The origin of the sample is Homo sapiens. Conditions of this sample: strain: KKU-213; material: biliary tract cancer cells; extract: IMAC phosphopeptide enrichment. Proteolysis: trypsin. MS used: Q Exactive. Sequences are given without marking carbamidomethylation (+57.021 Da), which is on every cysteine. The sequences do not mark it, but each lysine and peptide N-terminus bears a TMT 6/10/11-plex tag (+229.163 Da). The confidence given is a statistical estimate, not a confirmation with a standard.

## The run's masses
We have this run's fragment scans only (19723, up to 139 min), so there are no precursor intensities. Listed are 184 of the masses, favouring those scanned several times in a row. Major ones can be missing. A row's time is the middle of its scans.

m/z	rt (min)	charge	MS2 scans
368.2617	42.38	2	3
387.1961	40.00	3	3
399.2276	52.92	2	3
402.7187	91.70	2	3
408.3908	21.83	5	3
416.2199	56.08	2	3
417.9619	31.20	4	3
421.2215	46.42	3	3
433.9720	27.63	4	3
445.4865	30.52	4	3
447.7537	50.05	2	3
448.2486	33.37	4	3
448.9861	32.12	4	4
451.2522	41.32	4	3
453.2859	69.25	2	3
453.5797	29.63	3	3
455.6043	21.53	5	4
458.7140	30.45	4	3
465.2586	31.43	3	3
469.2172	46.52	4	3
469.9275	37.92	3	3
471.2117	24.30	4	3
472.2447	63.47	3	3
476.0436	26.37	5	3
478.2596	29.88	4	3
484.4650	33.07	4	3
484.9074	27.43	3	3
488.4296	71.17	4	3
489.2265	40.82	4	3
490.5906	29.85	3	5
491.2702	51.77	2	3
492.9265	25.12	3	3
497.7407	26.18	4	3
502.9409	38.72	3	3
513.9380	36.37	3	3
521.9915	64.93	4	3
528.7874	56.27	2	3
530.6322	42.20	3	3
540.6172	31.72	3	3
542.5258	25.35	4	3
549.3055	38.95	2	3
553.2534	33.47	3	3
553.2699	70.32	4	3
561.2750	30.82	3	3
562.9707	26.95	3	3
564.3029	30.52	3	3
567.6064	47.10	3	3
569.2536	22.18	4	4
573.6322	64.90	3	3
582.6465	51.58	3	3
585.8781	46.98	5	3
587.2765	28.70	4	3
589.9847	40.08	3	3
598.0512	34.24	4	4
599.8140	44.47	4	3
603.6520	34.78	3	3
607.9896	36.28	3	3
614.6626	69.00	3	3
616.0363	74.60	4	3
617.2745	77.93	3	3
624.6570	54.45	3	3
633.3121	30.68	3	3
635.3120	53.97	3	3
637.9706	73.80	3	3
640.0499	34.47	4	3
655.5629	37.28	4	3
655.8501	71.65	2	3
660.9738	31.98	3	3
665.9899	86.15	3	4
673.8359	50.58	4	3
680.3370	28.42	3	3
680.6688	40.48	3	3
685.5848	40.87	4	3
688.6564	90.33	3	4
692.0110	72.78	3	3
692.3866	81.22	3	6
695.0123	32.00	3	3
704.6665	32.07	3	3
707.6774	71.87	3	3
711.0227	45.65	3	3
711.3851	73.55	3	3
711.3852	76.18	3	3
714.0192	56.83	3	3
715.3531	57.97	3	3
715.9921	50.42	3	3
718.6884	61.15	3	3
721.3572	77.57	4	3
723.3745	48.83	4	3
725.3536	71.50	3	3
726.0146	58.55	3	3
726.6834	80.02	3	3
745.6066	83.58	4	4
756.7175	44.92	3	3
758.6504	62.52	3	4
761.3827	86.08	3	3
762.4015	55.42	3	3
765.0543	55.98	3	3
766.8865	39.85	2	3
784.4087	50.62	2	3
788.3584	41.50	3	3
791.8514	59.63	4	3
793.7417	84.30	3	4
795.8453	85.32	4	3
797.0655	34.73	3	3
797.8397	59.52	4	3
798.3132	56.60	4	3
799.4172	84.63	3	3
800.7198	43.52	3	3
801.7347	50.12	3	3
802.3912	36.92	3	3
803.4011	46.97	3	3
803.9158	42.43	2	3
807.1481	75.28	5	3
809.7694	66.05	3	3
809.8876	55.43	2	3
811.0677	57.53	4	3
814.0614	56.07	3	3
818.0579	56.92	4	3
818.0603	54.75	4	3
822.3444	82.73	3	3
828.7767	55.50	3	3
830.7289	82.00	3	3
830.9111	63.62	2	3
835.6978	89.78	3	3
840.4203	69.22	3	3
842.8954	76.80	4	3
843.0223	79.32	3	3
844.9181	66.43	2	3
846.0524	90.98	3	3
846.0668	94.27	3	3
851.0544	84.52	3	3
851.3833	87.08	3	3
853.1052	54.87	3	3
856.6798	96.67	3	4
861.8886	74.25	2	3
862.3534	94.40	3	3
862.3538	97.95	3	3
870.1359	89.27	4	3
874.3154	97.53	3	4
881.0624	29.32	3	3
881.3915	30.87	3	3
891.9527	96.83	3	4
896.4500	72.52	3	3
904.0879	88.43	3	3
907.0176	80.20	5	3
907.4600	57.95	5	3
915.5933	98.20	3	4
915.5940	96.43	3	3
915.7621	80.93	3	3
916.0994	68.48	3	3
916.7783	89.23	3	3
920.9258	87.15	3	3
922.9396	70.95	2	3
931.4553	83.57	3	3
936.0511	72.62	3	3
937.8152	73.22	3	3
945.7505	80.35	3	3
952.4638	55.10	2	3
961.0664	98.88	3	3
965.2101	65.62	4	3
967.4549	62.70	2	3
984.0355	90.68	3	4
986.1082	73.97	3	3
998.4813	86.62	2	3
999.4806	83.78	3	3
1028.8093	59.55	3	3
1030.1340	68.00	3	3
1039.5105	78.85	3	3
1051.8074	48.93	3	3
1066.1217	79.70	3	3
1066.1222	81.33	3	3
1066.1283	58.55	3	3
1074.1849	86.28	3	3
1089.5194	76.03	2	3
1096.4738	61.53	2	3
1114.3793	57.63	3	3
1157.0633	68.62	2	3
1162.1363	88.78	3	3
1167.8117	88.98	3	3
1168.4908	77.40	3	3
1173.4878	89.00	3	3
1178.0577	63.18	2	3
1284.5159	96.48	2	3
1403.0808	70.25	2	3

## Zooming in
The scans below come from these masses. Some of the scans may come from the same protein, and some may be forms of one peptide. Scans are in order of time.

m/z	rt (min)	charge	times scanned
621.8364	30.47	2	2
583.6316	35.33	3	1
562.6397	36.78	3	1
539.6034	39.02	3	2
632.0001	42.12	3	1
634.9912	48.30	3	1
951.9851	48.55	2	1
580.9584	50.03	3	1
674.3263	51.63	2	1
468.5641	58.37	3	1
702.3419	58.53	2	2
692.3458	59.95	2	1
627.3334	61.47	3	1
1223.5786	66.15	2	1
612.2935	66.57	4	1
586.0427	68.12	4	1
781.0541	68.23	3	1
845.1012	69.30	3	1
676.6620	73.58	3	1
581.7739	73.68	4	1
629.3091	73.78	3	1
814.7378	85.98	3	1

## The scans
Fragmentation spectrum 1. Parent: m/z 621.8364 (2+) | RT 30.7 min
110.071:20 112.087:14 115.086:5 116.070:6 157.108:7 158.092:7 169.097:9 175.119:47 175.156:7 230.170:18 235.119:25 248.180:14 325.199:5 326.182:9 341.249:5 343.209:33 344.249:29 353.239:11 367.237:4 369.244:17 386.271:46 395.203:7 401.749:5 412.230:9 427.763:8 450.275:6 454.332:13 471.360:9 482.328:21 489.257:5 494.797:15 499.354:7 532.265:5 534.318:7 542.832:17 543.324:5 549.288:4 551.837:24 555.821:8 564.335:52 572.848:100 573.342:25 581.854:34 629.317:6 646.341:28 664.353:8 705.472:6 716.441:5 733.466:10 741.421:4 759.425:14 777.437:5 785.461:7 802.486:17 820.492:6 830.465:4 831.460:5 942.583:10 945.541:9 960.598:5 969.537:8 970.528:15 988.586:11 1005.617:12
Identified fragments: 175.119 [y(1) +R], 343.209 [y(3) +PA], 386.271 [b(1) +R], 499.354 [b(2) +I], 733.466 [b(4) +PH], 367.237 [b(4)(2+)], 157.108 [y(1)-H2O], 158.092 [y(1)-NH3], 325.199 [y(3)-H2O], 326.182 [y(3)-NH3], 412.230 [y(4)-H3PO4], 549.288 [y(5)-H3PO4], 646.341 [y(6)-H3PO4], 759.425 [y(7)-H3PO4], 482.328 [b(2)-NH3], 716.441 [b(4)-NH3], 802.486 [b(5)-H3PO4], 401.749 [b(5)-H3PO4(2+)], 450.275 [b(6)-H3PO4(2+)], 471.360 [a(2)], 705.472 [a(4)], 572.848 [parent-H3PO4(2+)], 169.097 [internal PA], 235.119 [internal PH], 110.071 [imm H], 112.087 [imm R-NH3], 230.170 [whole tag]
Best match: RIPHS[Phospho]PAR
Match confidence: high, 99%
From: Liprin-alpha-1 (PPFIA1, Q13136)

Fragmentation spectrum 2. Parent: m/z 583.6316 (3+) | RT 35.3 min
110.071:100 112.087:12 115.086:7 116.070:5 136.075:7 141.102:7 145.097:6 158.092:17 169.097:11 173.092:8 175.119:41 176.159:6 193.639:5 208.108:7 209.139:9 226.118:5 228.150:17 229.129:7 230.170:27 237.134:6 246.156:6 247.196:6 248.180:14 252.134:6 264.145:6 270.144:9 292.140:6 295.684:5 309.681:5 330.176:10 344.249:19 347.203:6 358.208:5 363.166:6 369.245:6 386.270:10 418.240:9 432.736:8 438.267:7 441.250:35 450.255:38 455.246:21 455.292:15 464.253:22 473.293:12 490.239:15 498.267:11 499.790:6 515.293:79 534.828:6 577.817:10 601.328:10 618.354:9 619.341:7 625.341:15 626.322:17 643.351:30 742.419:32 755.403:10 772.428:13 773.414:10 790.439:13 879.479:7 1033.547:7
Identified fragments: 175.119 [y(1) +R], 246.156 [y(2) +A], 347.203 [y(3) +T], 418.240 [y(4) +A], 515.293 [y(5) +P], 643.351 [y(6) +Q], 742.419 [y(7) +V], 879.479 [y(8) +H], 1033.547 [y(10) +PG], 386.270 [b(1) +R], 193.639 [b(1)(2+)], 158.092 [y(1)-NH3], 229.129 [y(2)-NH3], 330.176 [y(3)-NH3], 498.267 [y(5)-NH3], 625.341 [y(6)-H2O], 626.322 [y(6)-NH3], 455.292 [b(2)-H3PO4], 228.150 [b(2)-H3PO4(2+)], 618.354 [b(3)-H3PO4], 309.681 [b(3)-H3PO4(2+)], 358.208 [b(4)-H3PO4(2+)], 772.428 [b(5)-H3PO4], 455.246 [b(6)-H3PO4(2+)], 141.102 [internal PA-CO], 145.097 [internal AT-CO], 169.097 [internal PA], 173.092 [internal AT], 209.139 [internal HV-CO], 226.118 [internal QP], 237.134 [internal HV], 252.134 [internal PAT-H2O], 270.144 [internal PAT], 292.140 [internal PGH], 110.071 [imm H], 112.087 [imm R-NH3], 136.075 [imm Y], 230.170 [whole tag]
Best match: RS[Phospho]YPGHVQPATAR
Match confidence: high, 99%
From: Protein Hook homolog 3 (HOOK3, Q86VS8)

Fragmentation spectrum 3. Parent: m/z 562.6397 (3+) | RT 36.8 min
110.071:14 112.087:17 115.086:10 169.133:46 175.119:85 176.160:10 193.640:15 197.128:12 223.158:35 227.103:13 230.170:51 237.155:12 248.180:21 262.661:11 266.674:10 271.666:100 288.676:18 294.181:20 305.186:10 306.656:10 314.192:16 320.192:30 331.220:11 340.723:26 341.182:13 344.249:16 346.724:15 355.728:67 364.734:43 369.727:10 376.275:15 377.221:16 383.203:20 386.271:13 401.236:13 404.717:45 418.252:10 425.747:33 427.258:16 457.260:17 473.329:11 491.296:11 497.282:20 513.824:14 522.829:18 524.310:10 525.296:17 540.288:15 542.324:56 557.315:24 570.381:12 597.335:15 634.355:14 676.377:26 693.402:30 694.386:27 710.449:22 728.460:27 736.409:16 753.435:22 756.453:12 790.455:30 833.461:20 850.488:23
Identified fragments: 175.119 [y(1) +R], 331.220 [y(2) +R], 557.315 [y(4) +PE], 753.435 [y(6) +PV], 377.221 [y(6)(2+)], 850.488 [y(7) +P], 425.747 [y(7)(2+)], 386.271 [b(1) +R], 193.640 [b(1)(2+)], 237.155 [b(2)(2+) +S], 314.192 [y(2)-NH3], 540.288 [y(4)-NH3], 736.409 [y(6)-NH3], 833.461 [y(7)-NH3], 542.324 [b(3)-H3PO4], 271.666 [b(3)-H3PO4(2+)], 320.192 [b(4)-H3PO4(2+)], 369.727 [b(5)-H3PO4(2+)], 418.252 [b(6)-H3PO4(2+)], 294.181 [internal PVP], 383.203 [internal PER], 676.377 [internal PPVPER], 112.087 [imm R-NH3], 230.170 [whole tag]
Best match: RSS[Phospho]PVPPVPERR
Match confidence: fairly high, 95%
From: Protein FAM83H (FAM83H, Q6ZRV2)

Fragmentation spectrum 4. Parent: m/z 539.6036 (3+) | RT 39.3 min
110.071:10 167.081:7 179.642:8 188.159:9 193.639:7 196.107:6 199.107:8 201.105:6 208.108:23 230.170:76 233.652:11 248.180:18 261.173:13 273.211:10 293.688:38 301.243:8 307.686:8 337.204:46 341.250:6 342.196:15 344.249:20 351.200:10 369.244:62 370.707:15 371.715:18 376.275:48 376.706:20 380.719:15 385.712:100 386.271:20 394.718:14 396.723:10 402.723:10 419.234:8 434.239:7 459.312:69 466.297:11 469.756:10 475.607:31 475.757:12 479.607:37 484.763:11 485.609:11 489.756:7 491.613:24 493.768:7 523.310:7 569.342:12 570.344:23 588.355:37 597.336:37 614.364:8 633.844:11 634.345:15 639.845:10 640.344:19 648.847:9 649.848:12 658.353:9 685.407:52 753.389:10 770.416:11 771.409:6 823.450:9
Identified fragments: 376.275 [y(1) +K], 523.310 [y(2) +M[Oxidation]], 386.271 [b(1) +R], 193.639 [b(1)(2+)], 614.364 [b(3) +PM], 307.686 [b(3)(2+)], 459.312 [y(2)-CH4SO], 588.355 [y(3)-CH4SO], 634.345 [y(3)-H2O], 685.407 [y(4)-CH4SO], 466.297 [b(2)-NH3], 233.652 [b(2)-NH3(2+)], 597.336 [b(3)-NH3], 342.196 [b(4)-H3PO4(2+)], 770.416 [b(5)-H3PO4], 385.712 [b(5)-H3PO4(2+)], 434.239 [b(6)-H3PO4(2+)], 230.170 [whole tag]
Best match: RPMS[Phospho]SPEM[Oxidation]K
Match confidence: low, 55%
Alternative assignments: RPMSS[Phospho]PEM[Oxidation]K, low, 45%
From: Host cell factor 1 (HCFC1, P51610)

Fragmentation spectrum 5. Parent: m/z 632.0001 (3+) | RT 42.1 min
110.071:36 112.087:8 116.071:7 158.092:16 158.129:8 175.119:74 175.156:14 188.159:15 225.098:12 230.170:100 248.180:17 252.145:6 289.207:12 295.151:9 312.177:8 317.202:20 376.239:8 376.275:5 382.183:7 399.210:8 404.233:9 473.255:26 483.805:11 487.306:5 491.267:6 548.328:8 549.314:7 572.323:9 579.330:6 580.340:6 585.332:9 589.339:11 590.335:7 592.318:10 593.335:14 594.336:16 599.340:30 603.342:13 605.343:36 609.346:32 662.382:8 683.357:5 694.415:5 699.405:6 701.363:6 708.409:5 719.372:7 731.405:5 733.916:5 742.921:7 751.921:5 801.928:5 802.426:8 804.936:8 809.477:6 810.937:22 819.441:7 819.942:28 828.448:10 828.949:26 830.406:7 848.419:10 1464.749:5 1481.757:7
Identified fragments: 175.119 [y(1) +R], 312.177 [y(2) +H], 399.210 [y(3) +S], 609.346 [y(5) +PL], 483.805 [y(6)(2+) +K], 548.328 [y(7)(2+) +E], 662.382 [y(9)(2+) +VE], 317.202 [b(1) +S], 404.233 [b(2) +S], 158.092 [y(1)-NH3], 295.151 [y(2)-NH3], 382.183 [y(3)-NH3], 592.318 [y(5)-NH3], 473.255 [b(3)-H3PO4], 572.323 [b(4)-H3PO4], 701.363 [b(5)-H3PO4], 830.406 [b(6)-H3PO4], 594.336 [b(7)-H3PO4(2+)], 699.405 [b(9)-H3PO4(2+)], 742.921 [b(10)-H3PO4(2+)], 289.207 [a(1)], 376.239 [a(2)], 599.340 [parent-H3PO4(3+)], 225.098 [internal SH], 487.306 [internal EK], 110.071 [imm H], 112.087 [imm R-NH3], 230.170 [whole tag]
Best match: SSS[Phospho]VEEKPLSHR
Match confidence: fairly high, 95%
From: Serine/threonine-protein phosphatase 2A regulatory subunit B'' subunit alpha (PPP2R3A, Q06190)

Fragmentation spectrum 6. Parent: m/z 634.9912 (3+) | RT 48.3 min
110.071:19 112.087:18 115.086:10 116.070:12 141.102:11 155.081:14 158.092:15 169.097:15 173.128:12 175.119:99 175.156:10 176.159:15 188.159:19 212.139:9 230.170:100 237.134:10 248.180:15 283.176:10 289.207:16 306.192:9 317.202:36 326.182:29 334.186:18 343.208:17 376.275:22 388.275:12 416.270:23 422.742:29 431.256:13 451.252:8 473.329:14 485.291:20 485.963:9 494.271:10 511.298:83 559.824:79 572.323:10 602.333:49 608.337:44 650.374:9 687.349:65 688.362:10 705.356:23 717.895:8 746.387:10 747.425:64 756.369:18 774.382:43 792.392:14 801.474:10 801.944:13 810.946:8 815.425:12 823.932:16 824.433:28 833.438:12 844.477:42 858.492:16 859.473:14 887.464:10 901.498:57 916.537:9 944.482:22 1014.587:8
Identified fragments: 175.119 [y(1) +R], 343.208 [y(3) +PA], 511.298 [y(5) +PA], 431.256 [y(8)(2+) +PPR], 559.824 [y(11)(2+) +SLG], 317.202 [b(1) +S], 416.270 [b(2) +V], 158.092 [y(1)-NH3], 326.182 [y(3)-NH3], 494.271 [y(5)-NH3], 650.374 [y(6)-NH3], 747.425 [y(7)-NH3], 844.477 [y(8)-NH3], 422.742 [y(8)-NH3(2+)], 901.498 [y(9)-NH3], 451.252 [y(9)-NH3(2+)], 1014.587 [y(10)-NH3], 608.337 [y(12)-H2O(2+)], 485.291 [b(3)-H3PO4], 572.323 [b(4)-H3PO4], 687.349 [b(5)-H3PO4], 774.382 [b(6)-H3PO4], 887.464 [b(7)-H3PO4], 944.482 [b(8)-H3PO4], 289.207 [a(1)], 388.275 [a(2)], 602.333 [parent-H3PO4(3+)], 141.102 [internal PA-CO], 155.081 [internal GP], 169.097 [internal PA], 112.087 [imm R-NH3], 230.170 [whole tag]
Best match: SVS[Phospho]SDSLGPPRPAPAR
Match confidence: low, 55%
Alternative assignments: SVSSDS[Phospho]LGPPRPAPAR, very low, 25%; SVSS[Phospho]DSLGPPRPAPAR, very low, 20%
From: Calmodulin-regulated spectrin-associated protein 3 (CAMSAP3, Q9P1Y5)

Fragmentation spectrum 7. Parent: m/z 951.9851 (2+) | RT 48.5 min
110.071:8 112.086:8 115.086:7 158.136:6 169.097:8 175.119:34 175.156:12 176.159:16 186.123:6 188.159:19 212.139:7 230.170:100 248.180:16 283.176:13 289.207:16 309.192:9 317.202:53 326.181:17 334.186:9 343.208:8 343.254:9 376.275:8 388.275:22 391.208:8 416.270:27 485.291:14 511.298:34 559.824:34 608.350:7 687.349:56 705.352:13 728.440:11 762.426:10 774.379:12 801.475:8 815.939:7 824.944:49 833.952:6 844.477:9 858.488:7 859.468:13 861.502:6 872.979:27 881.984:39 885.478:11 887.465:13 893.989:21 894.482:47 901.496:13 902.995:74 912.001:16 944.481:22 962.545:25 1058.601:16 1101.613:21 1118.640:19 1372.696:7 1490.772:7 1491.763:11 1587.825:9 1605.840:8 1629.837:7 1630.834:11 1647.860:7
Identified fragments: 175.119 [y(1) +R], 343.208 [y(3) +PA], 511.298 [y(5) +PA], 861.502 [y(8) +PPR], 1118.640 [y(11) +SLG], 559.824 [y(11)(2+)], 317.202 [b(1) +S], 416.270 [b(2) +V], 326.181 [y(3)-NH3], 844.477 [y(8)-NH3], 901.496 [y(9)-NH3], 1101.613 [y(11)-NH3], 485.291 [b(3)-H3PO4], 687.349 [b(5)-H3PO4], 774.379 [b(6)-H3PO4], 887.465 [b(7)-H3PO4], 944.481 [b(8)-H3PO4], 815.939 [b(15)-H3PO4(2+)], 289.207 [a(1)], 388.275 [a(2)], 902.995 [parent-H3PO4(2+)], 169.097 [internal PA], 112.086 [imm R-NH3], 230.170 [whole tag]
Best match: SVS[Phospho]SDSLGPPRPAPAR
Match confidence: medium, 70%
Alternative assignments: SVSS[Phospho]DSLGPPRPAPAR, very low, 25%
From: Calmodulin-regulated spectrin-associated protein 3 (CAMSAP3, Q9P1Y5)

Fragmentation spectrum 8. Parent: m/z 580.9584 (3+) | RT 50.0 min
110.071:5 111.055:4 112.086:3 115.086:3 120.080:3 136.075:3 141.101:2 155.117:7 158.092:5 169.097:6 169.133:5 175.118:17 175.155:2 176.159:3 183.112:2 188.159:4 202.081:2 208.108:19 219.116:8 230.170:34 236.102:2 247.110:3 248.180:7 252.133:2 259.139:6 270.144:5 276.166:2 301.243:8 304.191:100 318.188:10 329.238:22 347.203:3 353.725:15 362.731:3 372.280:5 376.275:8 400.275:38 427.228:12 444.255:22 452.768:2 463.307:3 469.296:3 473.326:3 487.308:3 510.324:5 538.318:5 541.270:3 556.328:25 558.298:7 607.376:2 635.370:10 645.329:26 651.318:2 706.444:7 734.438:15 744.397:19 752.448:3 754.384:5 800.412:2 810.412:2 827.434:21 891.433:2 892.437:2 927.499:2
Identified fragments: 175.118 [y(1) +R], 276.166 [y(2) +T], 347.203 [y(3) +A], 444.255 [y(4) +P], 558.298 [y(5) +N], 645.329 [y(6) +S], 744.397 [y(7) +V], 891.433 [y(8) +M[Oxidation]], 329.238 [b(1) +V], 400.275 [b(2) +A], 487.308 [b(3) +S], 158.092 [y(1)-NH3], 259.139 [y(2)-NH3], 427.228 [y(4)-NH3], 541.270 [y(5)-NH3], 827.434 [y(8)-CH4SO], 469.296 [b(3)-H2O], 556.328 [b(4)-H3PO4], 752.448 [b(6)-H3PO4], 301.243 [a(1)], 372.280 [a(2)], 252.133 [internal PAT-H2O], 270.144 [internal PAT], 112.086 [imm R-NH3], 230.170 [whole tag], 892.437 [y(8) 13C]
Best match: VASS[Phospho]PVM[Oxidation]VSNPATR
Match confidence: high, 98%
From: Host cell factor 1 (HCFC1, P51610)

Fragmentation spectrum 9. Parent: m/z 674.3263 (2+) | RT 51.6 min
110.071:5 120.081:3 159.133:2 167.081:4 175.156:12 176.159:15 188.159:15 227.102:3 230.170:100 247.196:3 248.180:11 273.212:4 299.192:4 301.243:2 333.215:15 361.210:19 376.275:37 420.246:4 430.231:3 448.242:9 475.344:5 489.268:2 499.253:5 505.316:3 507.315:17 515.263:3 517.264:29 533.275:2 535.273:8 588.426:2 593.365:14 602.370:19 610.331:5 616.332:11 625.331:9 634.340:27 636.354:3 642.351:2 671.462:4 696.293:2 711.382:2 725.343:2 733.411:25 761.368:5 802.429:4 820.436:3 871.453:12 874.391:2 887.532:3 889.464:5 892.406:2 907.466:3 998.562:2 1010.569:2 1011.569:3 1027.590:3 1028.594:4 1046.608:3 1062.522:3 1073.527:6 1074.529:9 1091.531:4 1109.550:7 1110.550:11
Identified fragments: 376.275 [y(1) +K], 507.315 [y(2) +M], 636.354 [y(3) +E], 733.411 [y(4) +P], 361.210 [b(1) +M], 448.242 [b(2) +S], 802.429 [y(5)-H3PO4], 889.464 [y(6)-H3PO4], 430.231 [b(2)-H2O], 517.264 [b(3)-H3PO4], 874.391 [b(6)-H3PO4], 333.215 [a(1)], 420.246 [a(2)], 625.331 [parent-H3PO4(2+)], 230.170 [whole tag]
Best match: MSS[Phospho]PEMK
Match confidence: high, 98%
From: Host cell factor 1 (HCFC1, P51610)

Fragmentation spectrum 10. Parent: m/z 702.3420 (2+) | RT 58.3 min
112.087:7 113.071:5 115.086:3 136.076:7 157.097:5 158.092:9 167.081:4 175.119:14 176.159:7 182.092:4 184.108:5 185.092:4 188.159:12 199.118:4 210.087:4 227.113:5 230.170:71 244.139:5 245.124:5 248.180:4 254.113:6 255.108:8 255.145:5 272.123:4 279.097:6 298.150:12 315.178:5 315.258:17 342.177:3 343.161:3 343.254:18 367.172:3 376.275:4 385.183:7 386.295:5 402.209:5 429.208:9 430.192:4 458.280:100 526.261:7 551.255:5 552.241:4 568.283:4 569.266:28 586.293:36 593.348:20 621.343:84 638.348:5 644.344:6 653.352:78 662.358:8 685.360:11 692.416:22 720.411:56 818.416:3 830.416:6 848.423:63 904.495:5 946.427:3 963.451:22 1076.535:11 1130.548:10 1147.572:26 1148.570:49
Identified fragments: 175.119 [y(1) +R], 343.254 [b(1) +L], 458.280 [b(2) +D], 621.343 [b(3) +Y], 720.411 [b(4) +V], 904.495 [b(6) +PS], 158.092 [y(1)-NH3], 244.139 [y(2)-H3PO4], 315.178 [y(3)-H3PO4], 402.209 [y(4)-H3PO4], 245.124 [y(5)-H3PO4(2+)], 586.293 [y(6)-H3PO4], 685.360 [y(7)-H3PO4], 848.423 [y(8)-H3PO4], 963.451 [y(9)-H3PO4], 315.258 [a(1)], 593.348 [a(3)], 692.416 [a(4)], 653.352 [parent-H3PO4(2+)], 157.097 [internal PS-CO], 167.081 [internal PS-H2O], 185.092 [internal PS], 254.113 [internal PSS-H2O], 272.123 [internal PSS], 279.097 [internal DY], 343.161 [internal PSSA], 112.087 [imm R-NH3], 136.076 [imm Y], 230.170 [whole tag]
Best match: LDYVPSSAS[Phospho]R
Match confidence: medium, 75%
Alternative assignments: LDYVPSS[Phospho]ASR, very low, 20%
From: Protein FAM83H (FAM83H, Q6ZRV2)

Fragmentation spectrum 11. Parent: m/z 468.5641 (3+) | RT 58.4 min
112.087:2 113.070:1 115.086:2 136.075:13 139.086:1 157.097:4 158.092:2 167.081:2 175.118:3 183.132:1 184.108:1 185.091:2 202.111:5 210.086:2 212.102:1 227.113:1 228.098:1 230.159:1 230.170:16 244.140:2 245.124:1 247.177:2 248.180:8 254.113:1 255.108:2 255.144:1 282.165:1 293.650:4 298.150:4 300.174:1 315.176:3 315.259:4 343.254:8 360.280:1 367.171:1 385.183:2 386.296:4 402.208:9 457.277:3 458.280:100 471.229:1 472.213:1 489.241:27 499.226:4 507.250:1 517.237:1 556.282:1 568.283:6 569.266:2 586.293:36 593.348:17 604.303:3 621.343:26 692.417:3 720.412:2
Identified fragments: 175.118 [y(1) +R], 343.254 [b(1) +L], 458.280 [b(2) +D], 621.343 [b(3) +Y], 720.412 [b(4) +V], 158.092 [y(1)-NH3], 244.140 [y(2)-H3PO4], 315.176 [y(3)-H3PO4], 402.208 [y(4)-H3PO4], 489.241 [y(5)-H3PO4], 245.124 [y(5)-H3PO4(2+)], 586.293 [y(6)-H3PO4], 293.650 [y(6)-H3PO4(2+)], 315.259 [a(1)], 593.348 [a(3)], 692.417 [a(4)], 157.097 [internal PS-CO], 167.081 [internal PS-H2O], 185.091 [internal PS], 112.087 [imm R-NH3], 136.075 [imm Y], 230.170 [whole tag]
Best match: LDYVPSSAS[Phospho]R
Match confidence: medium, 65%
Alternative assignments: LDYVPSS[Phospho]ASR, very low, 25%
From: Protein FAM83H (FAM83H, Q6ZRV2)

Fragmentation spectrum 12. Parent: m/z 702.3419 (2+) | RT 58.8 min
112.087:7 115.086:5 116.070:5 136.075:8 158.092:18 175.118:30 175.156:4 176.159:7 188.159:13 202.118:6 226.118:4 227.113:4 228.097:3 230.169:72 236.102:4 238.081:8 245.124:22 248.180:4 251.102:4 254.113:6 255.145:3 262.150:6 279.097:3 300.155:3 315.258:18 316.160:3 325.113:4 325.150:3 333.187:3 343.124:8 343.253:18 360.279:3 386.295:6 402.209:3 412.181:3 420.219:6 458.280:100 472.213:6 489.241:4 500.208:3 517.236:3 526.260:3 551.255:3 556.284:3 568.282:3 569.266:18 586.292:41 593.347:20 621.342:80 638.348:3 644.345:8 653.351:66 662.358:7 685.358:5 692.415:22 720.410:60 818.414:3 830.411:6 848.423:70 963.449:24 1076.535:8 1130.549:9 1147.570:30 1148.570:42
Identified fragments: 175.118 [y(1) +R], 262.150 [y(2) +S], 333.187 [y(3) +A], 420.219 [y(4) +S], 343.253 [b(1) +L], 458.280 [b(2) +D], 621.342 [b(3) +Y], 720.410 [b(4) +V], 158.092 [y(1)-NH3], 245.124 [y(2)-NH3], 316.160 [y(3)-NH3], 402.209 [y(4)-H2O], 489.241 [y(5)-H3PO4], 586.292 [y(6)-H3PO4], 685.358 [y(7)-H3PO4], 848.423 [y(8)-H3PO4], 963.449 [y(9)-H3PO4], 315.258 [a(1)], 593.347 [a(3)], 692.415 [a(4)], 653.351 [parent-H3PO4(2+)], 251.102 [internal DY-CO], 279.097 [internal DY], 112.087 [imm R-NH3], 136.075 [imm Y], 230.169 [whole tag]
Best match: LDYVPS[Phospho]SASR
Match confidence: fairly high, 90%
Alternative assignments: LDYVPSS[Phospho]ASR, very low, 10%
From: Protein FAM83H (FAM83H, Q6ZRV2)

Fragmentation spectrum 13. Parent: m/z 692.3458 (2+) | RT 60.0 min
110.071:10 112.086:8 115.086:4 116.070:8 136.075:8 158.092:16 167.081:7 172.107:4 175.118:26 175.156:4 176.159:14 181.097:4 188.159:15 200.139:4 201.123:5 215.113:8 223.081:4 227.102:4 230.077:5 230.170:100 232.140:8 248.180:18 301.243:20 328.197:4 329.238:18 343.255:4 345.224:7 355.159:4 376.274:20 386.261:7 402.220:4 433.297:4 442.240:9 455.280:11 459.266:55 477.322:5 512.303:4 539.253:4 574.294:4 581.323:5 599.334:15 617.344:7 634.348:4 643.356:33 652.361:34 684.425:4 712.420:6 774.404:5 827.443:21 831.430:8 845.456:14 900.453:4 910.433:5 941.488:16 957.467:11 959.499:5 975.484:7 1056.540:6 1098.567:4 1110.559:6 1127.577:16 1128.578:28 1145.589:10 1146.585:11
Identified fragments: 175.118 [y(1) +R], 232.140 [y(2) +G], 345.224 [y(3) +L], 459.266 [y(4) +N], 574.294 [y(5) +D], 774.404 [y(7) +SL], 831.430 [y(8) +G], 329.238 [b(1) +V], 386.261 [b(2) +G], 158.092 [y(1)-NH3], 215.113 [y(2)-NH3], 328.197 [y(3)-NH3], 442.240 [y(4)-NH3], 900.453 [y(9)-H3PO4], 957.467 [y(10)-H3PO4], 455.280 [b(3)-H3PO4], 512.303 [b(4)-H3PO4], 599.334 [b(5)-H3PO4], 712.420 [b(6)-H3PO4], 827.443 [b(7)-H3PO4], 941.488 [b(8)-H3PO4], 301.243 [a(1)], 643.356 [parent-H3PO4(2+)], 201.123 [internal SL], 230.077 [internal DN], 112.086 [imm R-NH3], 230.170 [whole tag]
Best match: VGS[Phospho]GSLDNLGR
Match confidence: high, 99%
From: Liprin-alpha-1 (PPFIA1, Q13136)

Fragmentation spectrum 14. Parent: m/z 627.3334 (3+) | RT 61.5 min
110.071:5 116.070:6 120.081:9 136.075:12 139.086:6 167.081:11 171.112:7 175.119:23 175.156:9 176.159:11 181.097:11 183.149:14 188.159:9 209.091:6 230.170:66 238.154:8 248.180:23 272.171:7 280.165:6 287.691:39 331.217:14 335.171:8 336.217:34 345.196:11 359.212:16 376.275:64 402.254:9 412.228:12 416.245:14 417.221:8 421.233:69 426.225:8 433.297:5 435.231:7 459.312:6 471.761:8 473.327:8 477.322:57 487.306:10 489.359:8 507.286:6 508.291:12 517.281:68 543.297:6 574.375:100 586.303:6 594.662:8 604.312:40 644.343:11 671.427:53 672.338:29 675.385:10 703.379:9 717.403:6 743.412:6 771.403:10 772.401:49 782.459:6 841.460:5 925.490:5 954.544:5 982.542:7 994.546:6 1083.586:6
Identified fragments: 376.275 [y(1) +K], 477.322 [y(2) +T], 574.375 [y(3) +P], 287.691 [y(3)(2+)], 671.427 [y(4) +P], 336.217 [y(4)(2+)], 331.217 [b(1) +T], 402.254 [b(2) +A], 517.281 [b(3) +D], 604.312 [b(4) +S], 703.379 [b(5) +V], 459.312 [y(2)-H2O], 782.459 [y(5)-H2O], 586.303 [b(4)-H2O], 772.401 [b(6)-H3PO4], 982.542 [b(8)-H3PO4], 675.385 [a(5)], 230.170 [whole tag]
Best match: TADSVS[Phospho]PLEPPTK
Match confidence: high, 99%
From: Synergin gamma (SYNRG, Q9UMZ2)

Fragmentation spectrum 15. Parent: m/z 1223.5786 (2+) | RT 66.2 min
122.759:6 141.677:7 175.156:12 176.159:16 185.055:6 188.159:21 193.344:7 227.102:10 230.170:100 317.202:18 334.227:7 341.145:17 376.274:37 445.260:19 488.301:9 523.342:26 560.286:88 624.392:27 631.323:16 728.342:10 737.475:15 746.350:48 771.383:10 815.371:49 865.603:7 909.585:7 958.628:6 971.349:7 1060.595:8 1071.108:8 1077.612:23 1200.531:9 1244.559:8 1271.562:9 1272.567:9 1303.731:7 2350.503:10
Identified fragments: 376.274 [y(1) +K], 523.342 [y(2) +F], 624.392 [y(3) +T], 737.475 [y(4) +L], 1077.612 [y(7) +PEN], 317.202 [b(1) +S], 445.260 [b(2) +Q], 560.286 [b(3) +D], 631.323 [b(4) +A], 746.350 [b(5) +D], 1060.595 [y(7)-NH3], 728.342 [b(5)-H2O], 815.371 [b(6)-H3PO4], 1200.531 [b(11)-H3PO4], 1271.562 [b(12)-H3PO4], 227.102 [internal PE], 341.145 [internal PEN], 230.170 [whole tag], 1272.567 [b(12)-H3PO4 13C]
Best match: SQDADS[Phospho]PGSSGAPENLTFK
Match confidence: fairly high, 90%
Alternative assignments: SQDADSPGS[Phospho]SGAPENLTFK, very low, 5%; SQDADSPGSS[Phospho]GAPENLTFK, very low, 5%
From: Afadin (AFDN, P55196)

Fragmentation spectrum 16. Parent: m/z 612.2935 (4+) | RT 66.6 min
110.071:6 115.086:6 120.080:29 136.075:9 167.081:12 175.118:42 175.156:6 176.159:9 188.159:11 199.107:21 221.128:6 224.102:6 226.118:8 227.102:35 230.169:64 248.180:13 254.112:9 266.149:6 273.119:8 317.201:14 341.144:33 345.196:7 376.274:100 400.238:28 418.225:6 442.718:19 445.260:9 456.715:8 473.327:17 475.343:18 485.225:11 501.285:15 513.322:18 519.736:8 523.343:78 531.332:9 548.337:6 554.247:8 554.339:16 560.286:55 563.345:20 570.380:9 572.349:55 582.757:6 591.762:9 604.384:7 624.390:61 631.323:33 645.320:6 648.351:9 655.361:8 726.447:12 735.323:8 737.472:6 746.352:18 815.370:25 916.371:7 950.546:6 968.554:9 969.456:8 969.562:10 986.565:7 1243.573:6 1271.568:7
The same neutral mass as scan 15, in a different charge state and at about the same time. Shared peaks include scan 15's b(2), b(3), b(4), b(5), y(1), y(2), y(3) and y(4).
Identified fragments: 376.274 [y(1) +K], 523.343 [y(2) +F], 624.390 [y(3) +T], 737.472 [y(4) +L], 317.201 [b(1) +S], 445.260 [b(2) +Q], 560.286 [b(3) +D], 631.323 [b(4) +A], 746.352 [b(5) +D], 815.370 [b(6)-H3PO4], 1271.568 [b(12)-H3PO4], 226.118 [internal GAP], 341.144 [internal PEN], 120.080 [imm F], 230.169 [whole tag]
Best match: SQDADS[Phospho]PGSSGAPENLTFK
Match confidence: high, 99%
From: Afadin (AFDN, P55196)

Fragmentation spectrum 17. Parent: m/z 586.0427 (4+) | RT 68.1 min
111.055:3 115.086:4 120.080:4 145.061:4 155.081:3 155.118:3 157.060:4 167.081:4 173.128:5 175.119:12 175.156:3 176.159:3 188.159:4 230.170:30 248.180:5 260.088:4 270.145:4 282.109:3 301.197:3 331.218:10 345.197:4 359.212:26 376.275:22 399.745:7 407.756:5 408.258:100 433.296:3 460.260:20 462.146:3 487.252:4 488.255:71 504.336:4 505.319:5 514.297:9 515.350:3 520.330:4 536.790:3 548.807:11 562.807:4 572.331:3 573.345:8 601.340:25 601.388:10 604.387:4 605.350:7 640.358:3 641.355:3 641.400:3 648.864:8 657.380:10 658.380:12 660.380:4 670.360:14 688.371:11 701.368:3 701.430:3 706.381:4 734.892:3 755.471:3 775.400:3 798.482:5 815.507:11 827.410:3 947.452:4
Identified fragments: 175.119 [y(1) +R], 815.507 [y(4) +PWK], 408.258 [y(4)(2+)], 514.297 [y(6)(2+) +PD], 359.212 [b(1) +E], 488.255 [b(2) +E], 601.340 [b(3) +L], 688.371 [b(4) +S], 775.400 [b(5) +S], 947.452 [b(7) +GD], 515.350 [y(2)-NH3], 701.430 [y(3)-NH3], 798.482 [y(4)-NH3], 399.745 [y(4)-NH3(2+)], 548.807 [y(7)-H3PO4(2+)], 605.350 [y(8)-H3PO4(2+)], 648.864 [y(9)-H3PO4(2+)], 706.381 [y(10)-H3PO4(2+)], 734.892 [y(11)-H3PO4(2+)], 670.360 [b(4)-H2O], 331.218 [a(1)], 460.260 [a(2)], 573.345 [a(3)], 660.380 [a(4)], 145.061 [internal SG], 260.088 [internal SGD], 641.400 [internal PWK], 230.170 [whole tag]
Best match: EELSSGDSLS[Phospho]PDPWKR
Match confidence: high, 99%
From: Afadin (AFDN, P55196)

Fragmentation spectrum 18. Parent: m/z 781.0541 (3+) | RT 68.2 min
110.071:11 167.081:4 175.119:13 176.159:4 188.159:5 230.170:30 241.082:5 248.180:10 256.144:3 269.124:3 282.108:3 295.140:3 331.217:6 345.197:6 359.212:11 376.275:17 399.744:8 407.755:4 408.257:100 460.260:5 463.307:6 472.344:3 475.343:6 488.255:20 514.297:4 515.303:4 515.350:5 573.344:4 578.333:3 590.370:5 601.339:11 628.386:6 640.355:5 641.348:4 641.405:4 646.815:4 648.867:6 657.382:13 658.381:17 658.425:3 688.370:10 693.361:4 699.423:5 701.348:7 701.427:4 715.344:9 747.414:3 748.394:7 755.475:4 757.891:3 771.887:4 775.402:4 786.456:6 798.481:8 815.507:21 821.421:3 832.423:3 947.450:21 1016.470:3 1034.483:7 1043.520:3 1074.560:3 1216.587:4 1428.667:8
Same neutral mass as scan 17, in a different charge state and at about the same time. The peaks in common include that scan's b(3), b(4), b(5), b(7), y(1), y(4), y(4)(2+) and y(6)(2+).
Identified fragments: 175.119 [y(1) +R], 815.507 [y(4) +PWK], 408.257 [y(4)(2+)], 514.297 [y(6)(2+) +PD], 359.212 [b(1) +E], 488.255 [b(2) +E], 601.339 [b(3) +L], 688.370 [b(4) +S], 775.402 [b(5) +S], 832.423 [b(6) +G], 947.450 [b(7) +D], 1034.483 [b(8) +S], 515.350 [y(2)-NH3], 701.427 [y(3)-NH3], 798.481 [y(4)-NH3], 399.744 [y(4)-NH3(2+)], 648.867 [y(9)-H3PO4(2+)], 1016.470 [b(8)-H2O], 1216.587 [b(10)-H3PO4], 1428.667 [b(12)-H3PO4], 331.217 [a(1)], 460.260 [a(2)], 573.344 [a(3)], 748.394 [parent-H3PO4(3+)], 230.170 [whole tag]
Best match: EELSSGDSLS[Phospho]PDPWKR
Match confidence: high, 98%
From: Afadin (AFDN, P55196)

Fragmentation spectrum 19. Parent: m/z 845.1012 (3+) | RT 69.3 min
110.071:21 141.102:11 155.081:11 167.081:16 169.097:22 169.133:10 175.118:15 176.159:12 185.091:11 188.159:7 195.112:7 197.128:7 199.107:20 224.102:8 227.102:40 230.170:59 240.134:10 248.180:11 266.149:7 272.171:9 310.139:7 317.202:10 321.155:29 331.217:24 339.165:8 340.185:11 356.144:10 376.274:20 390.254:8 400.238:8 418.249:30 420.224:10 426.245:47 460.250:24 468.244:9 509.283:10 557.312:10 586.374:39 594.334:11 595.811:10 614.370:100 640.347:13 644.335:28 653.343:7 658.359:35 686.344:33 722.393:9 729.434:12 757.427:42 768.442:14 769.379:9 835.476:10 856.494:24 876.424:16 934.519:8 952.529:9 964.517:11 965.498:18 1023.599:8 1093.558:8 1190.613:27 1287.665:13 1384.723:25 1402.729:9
Identified fragments: 175.118 [y(1) +R], 272.171 [y(2) +P], 426.245 [y(4) +PG], 317.202 [b(1) +S], 418.249 [b(2) +T], 614.370 [b(4) +PV], 768.442 [b(6) +PG], 952.529 [b(8) +PS], 594.334 [y(6)-H3PO4], 722.393 [y(7)-H3PO4], 835.476 [y(8)-H3PO4], 964.517 [y(9)-H3PO4], 1093.558 [y(10)-H3PO4], 1190.613 [y(11)-H3PO4], 595.811 [y(11)-H3PO4(2+)], 1287.665 [y(12)-H3PO4], 644.335 [y(12)-H3PO4(2+)], 1384.723 [y(13)-H3PO4], 400.238 [b(2)-H2O], 934.519 [b(8)-H2O], 390.254 [a(2)], 586.374 [a(4)], 339.165 [internal PGPS], 356.144 [internal PEE], 230.170 [whole tag]
Best match: STPVPGPSVPPPEELQVS[Phospho]PGPR
Match confidence: high, 99%
From: Host cell factor 1 (HCFC1, P51610)

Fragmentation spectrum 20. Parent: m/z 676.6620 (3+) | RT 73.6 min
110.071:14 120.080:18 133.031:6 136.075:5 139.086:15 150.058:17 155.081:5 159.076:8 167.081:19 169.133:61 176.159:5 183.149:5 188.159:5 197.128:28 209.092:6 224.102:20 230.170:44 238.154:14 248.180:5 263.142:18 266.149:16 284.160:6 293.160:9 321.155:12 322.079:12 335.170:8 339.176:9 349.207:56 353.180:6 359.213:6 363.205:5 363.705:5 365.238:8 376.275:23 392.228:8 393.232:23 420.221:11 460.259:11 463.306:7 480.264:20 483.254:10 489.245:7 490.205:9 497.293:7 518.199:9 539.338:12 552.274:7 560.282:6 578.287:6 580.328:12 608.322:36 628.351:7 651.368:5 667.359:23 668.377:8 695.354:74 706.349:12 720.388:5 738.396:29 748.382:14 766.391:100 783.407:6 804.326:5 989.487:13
Identified fragments: nothing assigned
Best match: not identified

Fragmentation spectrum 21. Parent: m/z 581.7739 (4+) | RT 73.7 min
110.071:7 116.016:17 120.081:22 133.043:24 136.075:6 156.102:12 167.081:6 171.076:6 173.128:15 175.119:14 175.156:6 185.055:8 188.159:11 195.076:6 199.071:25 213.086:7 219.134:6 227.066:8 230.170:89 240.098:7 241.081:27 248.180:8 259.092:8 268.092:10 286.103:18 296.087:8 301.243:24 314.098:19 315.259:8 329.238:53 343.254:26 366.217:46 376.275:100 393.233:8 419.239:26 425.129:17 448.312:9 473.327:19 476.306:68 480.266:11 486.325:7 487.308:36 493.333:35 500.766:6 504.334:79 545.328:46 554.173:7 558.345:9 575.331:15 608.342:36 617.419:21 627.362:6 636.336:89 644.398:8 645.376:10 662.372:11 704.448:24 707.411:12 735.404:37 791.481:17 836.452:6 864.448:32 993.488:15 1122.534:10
Identified fragments: 376.275 [y(1) +K], 504.334 [y(2) +Q], 617.419 [y(3) +L], 704.448 [y(4) +S], 791.481 [y(5) +S], 329.238 [b(1) +V], 476.306 [b(2) +F], 636.336 [b(3) +C], 735.404 [b(4) +V], 864.448 [b(5) +E], 993.488 [b(6) +E], 1122.534 [b(7) +E], 486.325 [y(2)-H2O], 487.308 [y(2)-NH3], 301.243 [a(1)], 448.312 [a(2)], 608.342 [a(3)], 707.411 [a(4)], 836.452 [a(5)], 241.081 [internal EE-H2O], 259.092 [internal EE], 120.081 [imm F], 133.043 [imm C(cam)], 230.170 [whole tag]
Best match: VFCVEEEDS[Phospho]ESSLQK
Match confidence: fairly high, 95%
From: Ribosomal RNA processing protein 1 homolog B (RRP1B, Q14684)

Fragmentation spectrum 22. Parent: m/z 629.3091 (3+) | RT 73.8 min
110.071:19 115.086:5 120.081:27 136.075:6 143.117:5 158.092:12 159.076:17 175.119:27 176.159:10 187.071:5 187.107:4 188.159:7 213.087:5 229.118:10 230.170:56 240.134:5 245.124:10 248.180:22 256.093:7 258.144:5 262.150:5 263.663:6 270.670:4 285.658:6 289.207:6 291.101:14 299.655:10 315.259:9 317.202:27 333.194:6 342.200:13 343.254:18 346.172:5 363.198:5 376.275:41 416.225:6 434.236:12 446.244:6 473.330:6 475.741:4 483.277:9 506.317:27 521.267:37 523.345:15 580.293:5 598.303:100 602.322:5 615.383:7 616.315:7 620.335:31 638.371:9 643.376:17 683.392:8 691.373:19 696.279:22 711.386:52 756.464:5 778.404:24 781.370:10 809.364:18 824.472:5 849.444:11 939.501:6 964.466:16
Identified fragments: 175.119 [y(1) +R], 262.150 [y(2) +S], 363.198 [y(3) +T], 434.236 [y(4) +A], 521.267 [y(5) +S], 620.335 [y(6) +V], 691.373 [y(7) +A], 778.404 [y(8) +S], 849.444 [y(9) +A], 964.466 [y(10) +D], 317.202 [b(1) +S], 696.279 [b(4) +PS[Phospho]D], 809.364 [b(5) +L], 158.092 [y(1)-NH3], 245.124 [y(2)-NH3], 346.172 [y(3)-NH3], 416.225 [y(4)-H2O], 602.322 [y(6)-H2O], 483.277 [b(3)-H3PO4], 598.303 [b(4)-H3PO4], 711.386 [b(5)-H3PO4], 824.472 [b(6)-H3PO4], 939.501 [b(7)-H3PO4], 289.207 [a(1)], 781.370 [a(5)], 159.076 [internal AS], 187.071 [internal DA], 187.107 [internal VS], 229.118 [internal DL], 240.134 [internal SAV-H2O], 258.144 [internal SAV], 342.200 [internal DLL], 230.170 [whole tag]
Best match: SPS[Phospho]DLLDASAVSATSR
Match confidence: fairly high, 95%
From: Syntaxin-10 (STX10, O60499)

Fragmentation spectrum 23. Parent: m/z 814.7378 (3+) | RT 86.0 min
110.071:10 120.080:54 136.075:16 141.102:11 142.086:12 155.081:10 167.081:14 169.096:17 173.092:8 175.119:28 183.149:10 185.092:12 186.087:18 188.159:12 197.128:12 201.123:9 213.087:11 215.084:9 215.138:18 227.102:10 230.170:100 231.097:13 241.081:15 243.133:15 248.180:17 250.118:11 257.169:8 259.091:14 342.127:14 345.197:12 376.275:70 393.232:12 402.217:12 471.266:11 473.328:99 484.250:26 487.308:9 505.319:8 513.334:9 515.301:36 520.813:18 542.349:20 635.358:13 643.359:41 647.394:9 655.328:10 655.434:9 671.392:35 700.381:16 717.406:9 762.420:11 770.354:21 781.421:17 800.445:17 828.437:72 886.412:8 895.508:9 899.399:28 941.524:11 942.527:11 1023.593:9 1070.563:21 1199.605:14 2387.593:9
Identified fragments: 376.275 [y(1) +K], 473.328 [y(2) +P], 345.197 [b(1) +D], 402.217 [b(2) +G], 515.301 [b(3) +L], 643.359 [b(4) +Q], 700.381 [b(5) +G], 828.437 [b(6) +Q], 941.524 [b(7) +L], 1070.563 [b(8) +E], 1199.605 [b(9) +E], 542.349 [y(3)-H3PO4], 671.392 [y(4)-H3PO4], 487.308 [a(3)], 800.445 [a(6)], 230.170 [whole tag], 942.527 [b(7) 13C]
Best match: DGLQGQLEEMTELES[Phospho]PK
Match confidence: high, 99%
From: Keratinocyte-associated protein 3 (KRTCAP3, Q53RY4) (or a close relative)

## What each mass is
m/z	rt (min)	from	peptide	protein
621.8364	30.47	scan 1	RIPHS[Phospho]PAR	PPFIA1
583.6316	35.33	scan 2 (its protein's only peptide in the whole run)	RS[Phospho]YPGHVQPATAR	HOOK3 (rests on one peptide)
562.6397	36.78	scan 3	RSS[Phospho]PVPPVPERR	FAM83H
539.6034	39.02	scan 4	RPMS[Phospho]SPEM[Oxidation]K (site uncertain)	HCFC1
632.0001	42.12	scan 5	SSS[Phospho]VEEKPLSHR	PPP2R3A
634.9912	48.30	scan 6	SVS[Phospho]SDSLGPPRPAPAR (site uncertain)	CAMSAP3
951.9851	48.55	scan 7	SVS[Phospho]SDSLGPPRPAPAR (site uncertain)	CAMSAP3
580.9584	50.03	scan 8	VASS[Phospho]PVM[Oxidation]VSNPATR	HCFC1
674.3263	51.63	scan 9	MSS[Phospho]PEMK	HCFC1
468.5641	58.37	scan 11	LDYVPSSAS[Phospho]R (site uncertain)	FAM83H
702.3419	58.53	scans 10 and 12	LDYVPS[Phospho]SASR (site uncertain)	FAM83H
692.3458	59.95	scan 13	VGS[Phospho]GSLDNLGR	PPFIA1
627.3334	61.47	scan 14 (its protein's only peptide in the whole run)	TADSVS[Phospho]PLEPPTK	SYNRG (rests on one peptide)
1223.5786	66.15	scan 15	SQDADS[Phospho]PGSSGAPENLTFK (site uncertain)	AFDN
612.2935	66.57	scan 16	SQDADS[Phospho]PGSSGAPENLTFK	AFDN
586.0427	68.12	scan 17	EELSSGDSLS[Phospho]PDPWKR	AFDN
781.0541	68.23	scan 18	EELSSGDSLS[Phospho]PDPWKR	AFDN
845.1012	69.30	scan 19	STPVPGPSVPPPEELQVS[Phospho]PGPR	HCFC1
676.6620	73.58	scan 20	unassigned	-
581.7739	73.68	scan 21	VFCVEEEDS[Phospho]ESSLQK	RRP1B
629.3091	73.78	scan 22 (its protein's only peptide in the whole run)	SPS[Phospho]DLLDASAVSATSR	STX10 (rests on one peptide)
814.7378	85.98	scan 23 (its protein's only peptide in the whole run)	DGLQGQLEEMTELES[Phospho]PK	KRTCAP3 (or a close relative) (rests on one peptide)

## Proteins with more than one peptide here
- Scans 1 and 13: 2 peptides of Liprin-alpha-1 (PPFIA1, Q13136). These scans cover residues 664-674 and 704-711 of its 1202 residues.
- Scans 3, 10, 11 and 12: 2 peptides of Protein FAM83H (FAM83H, Q6ZRV2). These scans cover residues 508-517 and 923-934 of its 1179 residues.
- Scans 4, 8, 9 and 19: 4 peptides of Host cell factor 1 (HCFC1, P51610). These scans cover residues 595-608, 1490-1511 and 2016-2024 of its 2035 residues.
- Scans 15, 16, 17 and 18: 2 peptides of Afadin (AFDN, P55196). These scans cover residues 1503-1518 and 1774-1792 of its 1824 residues.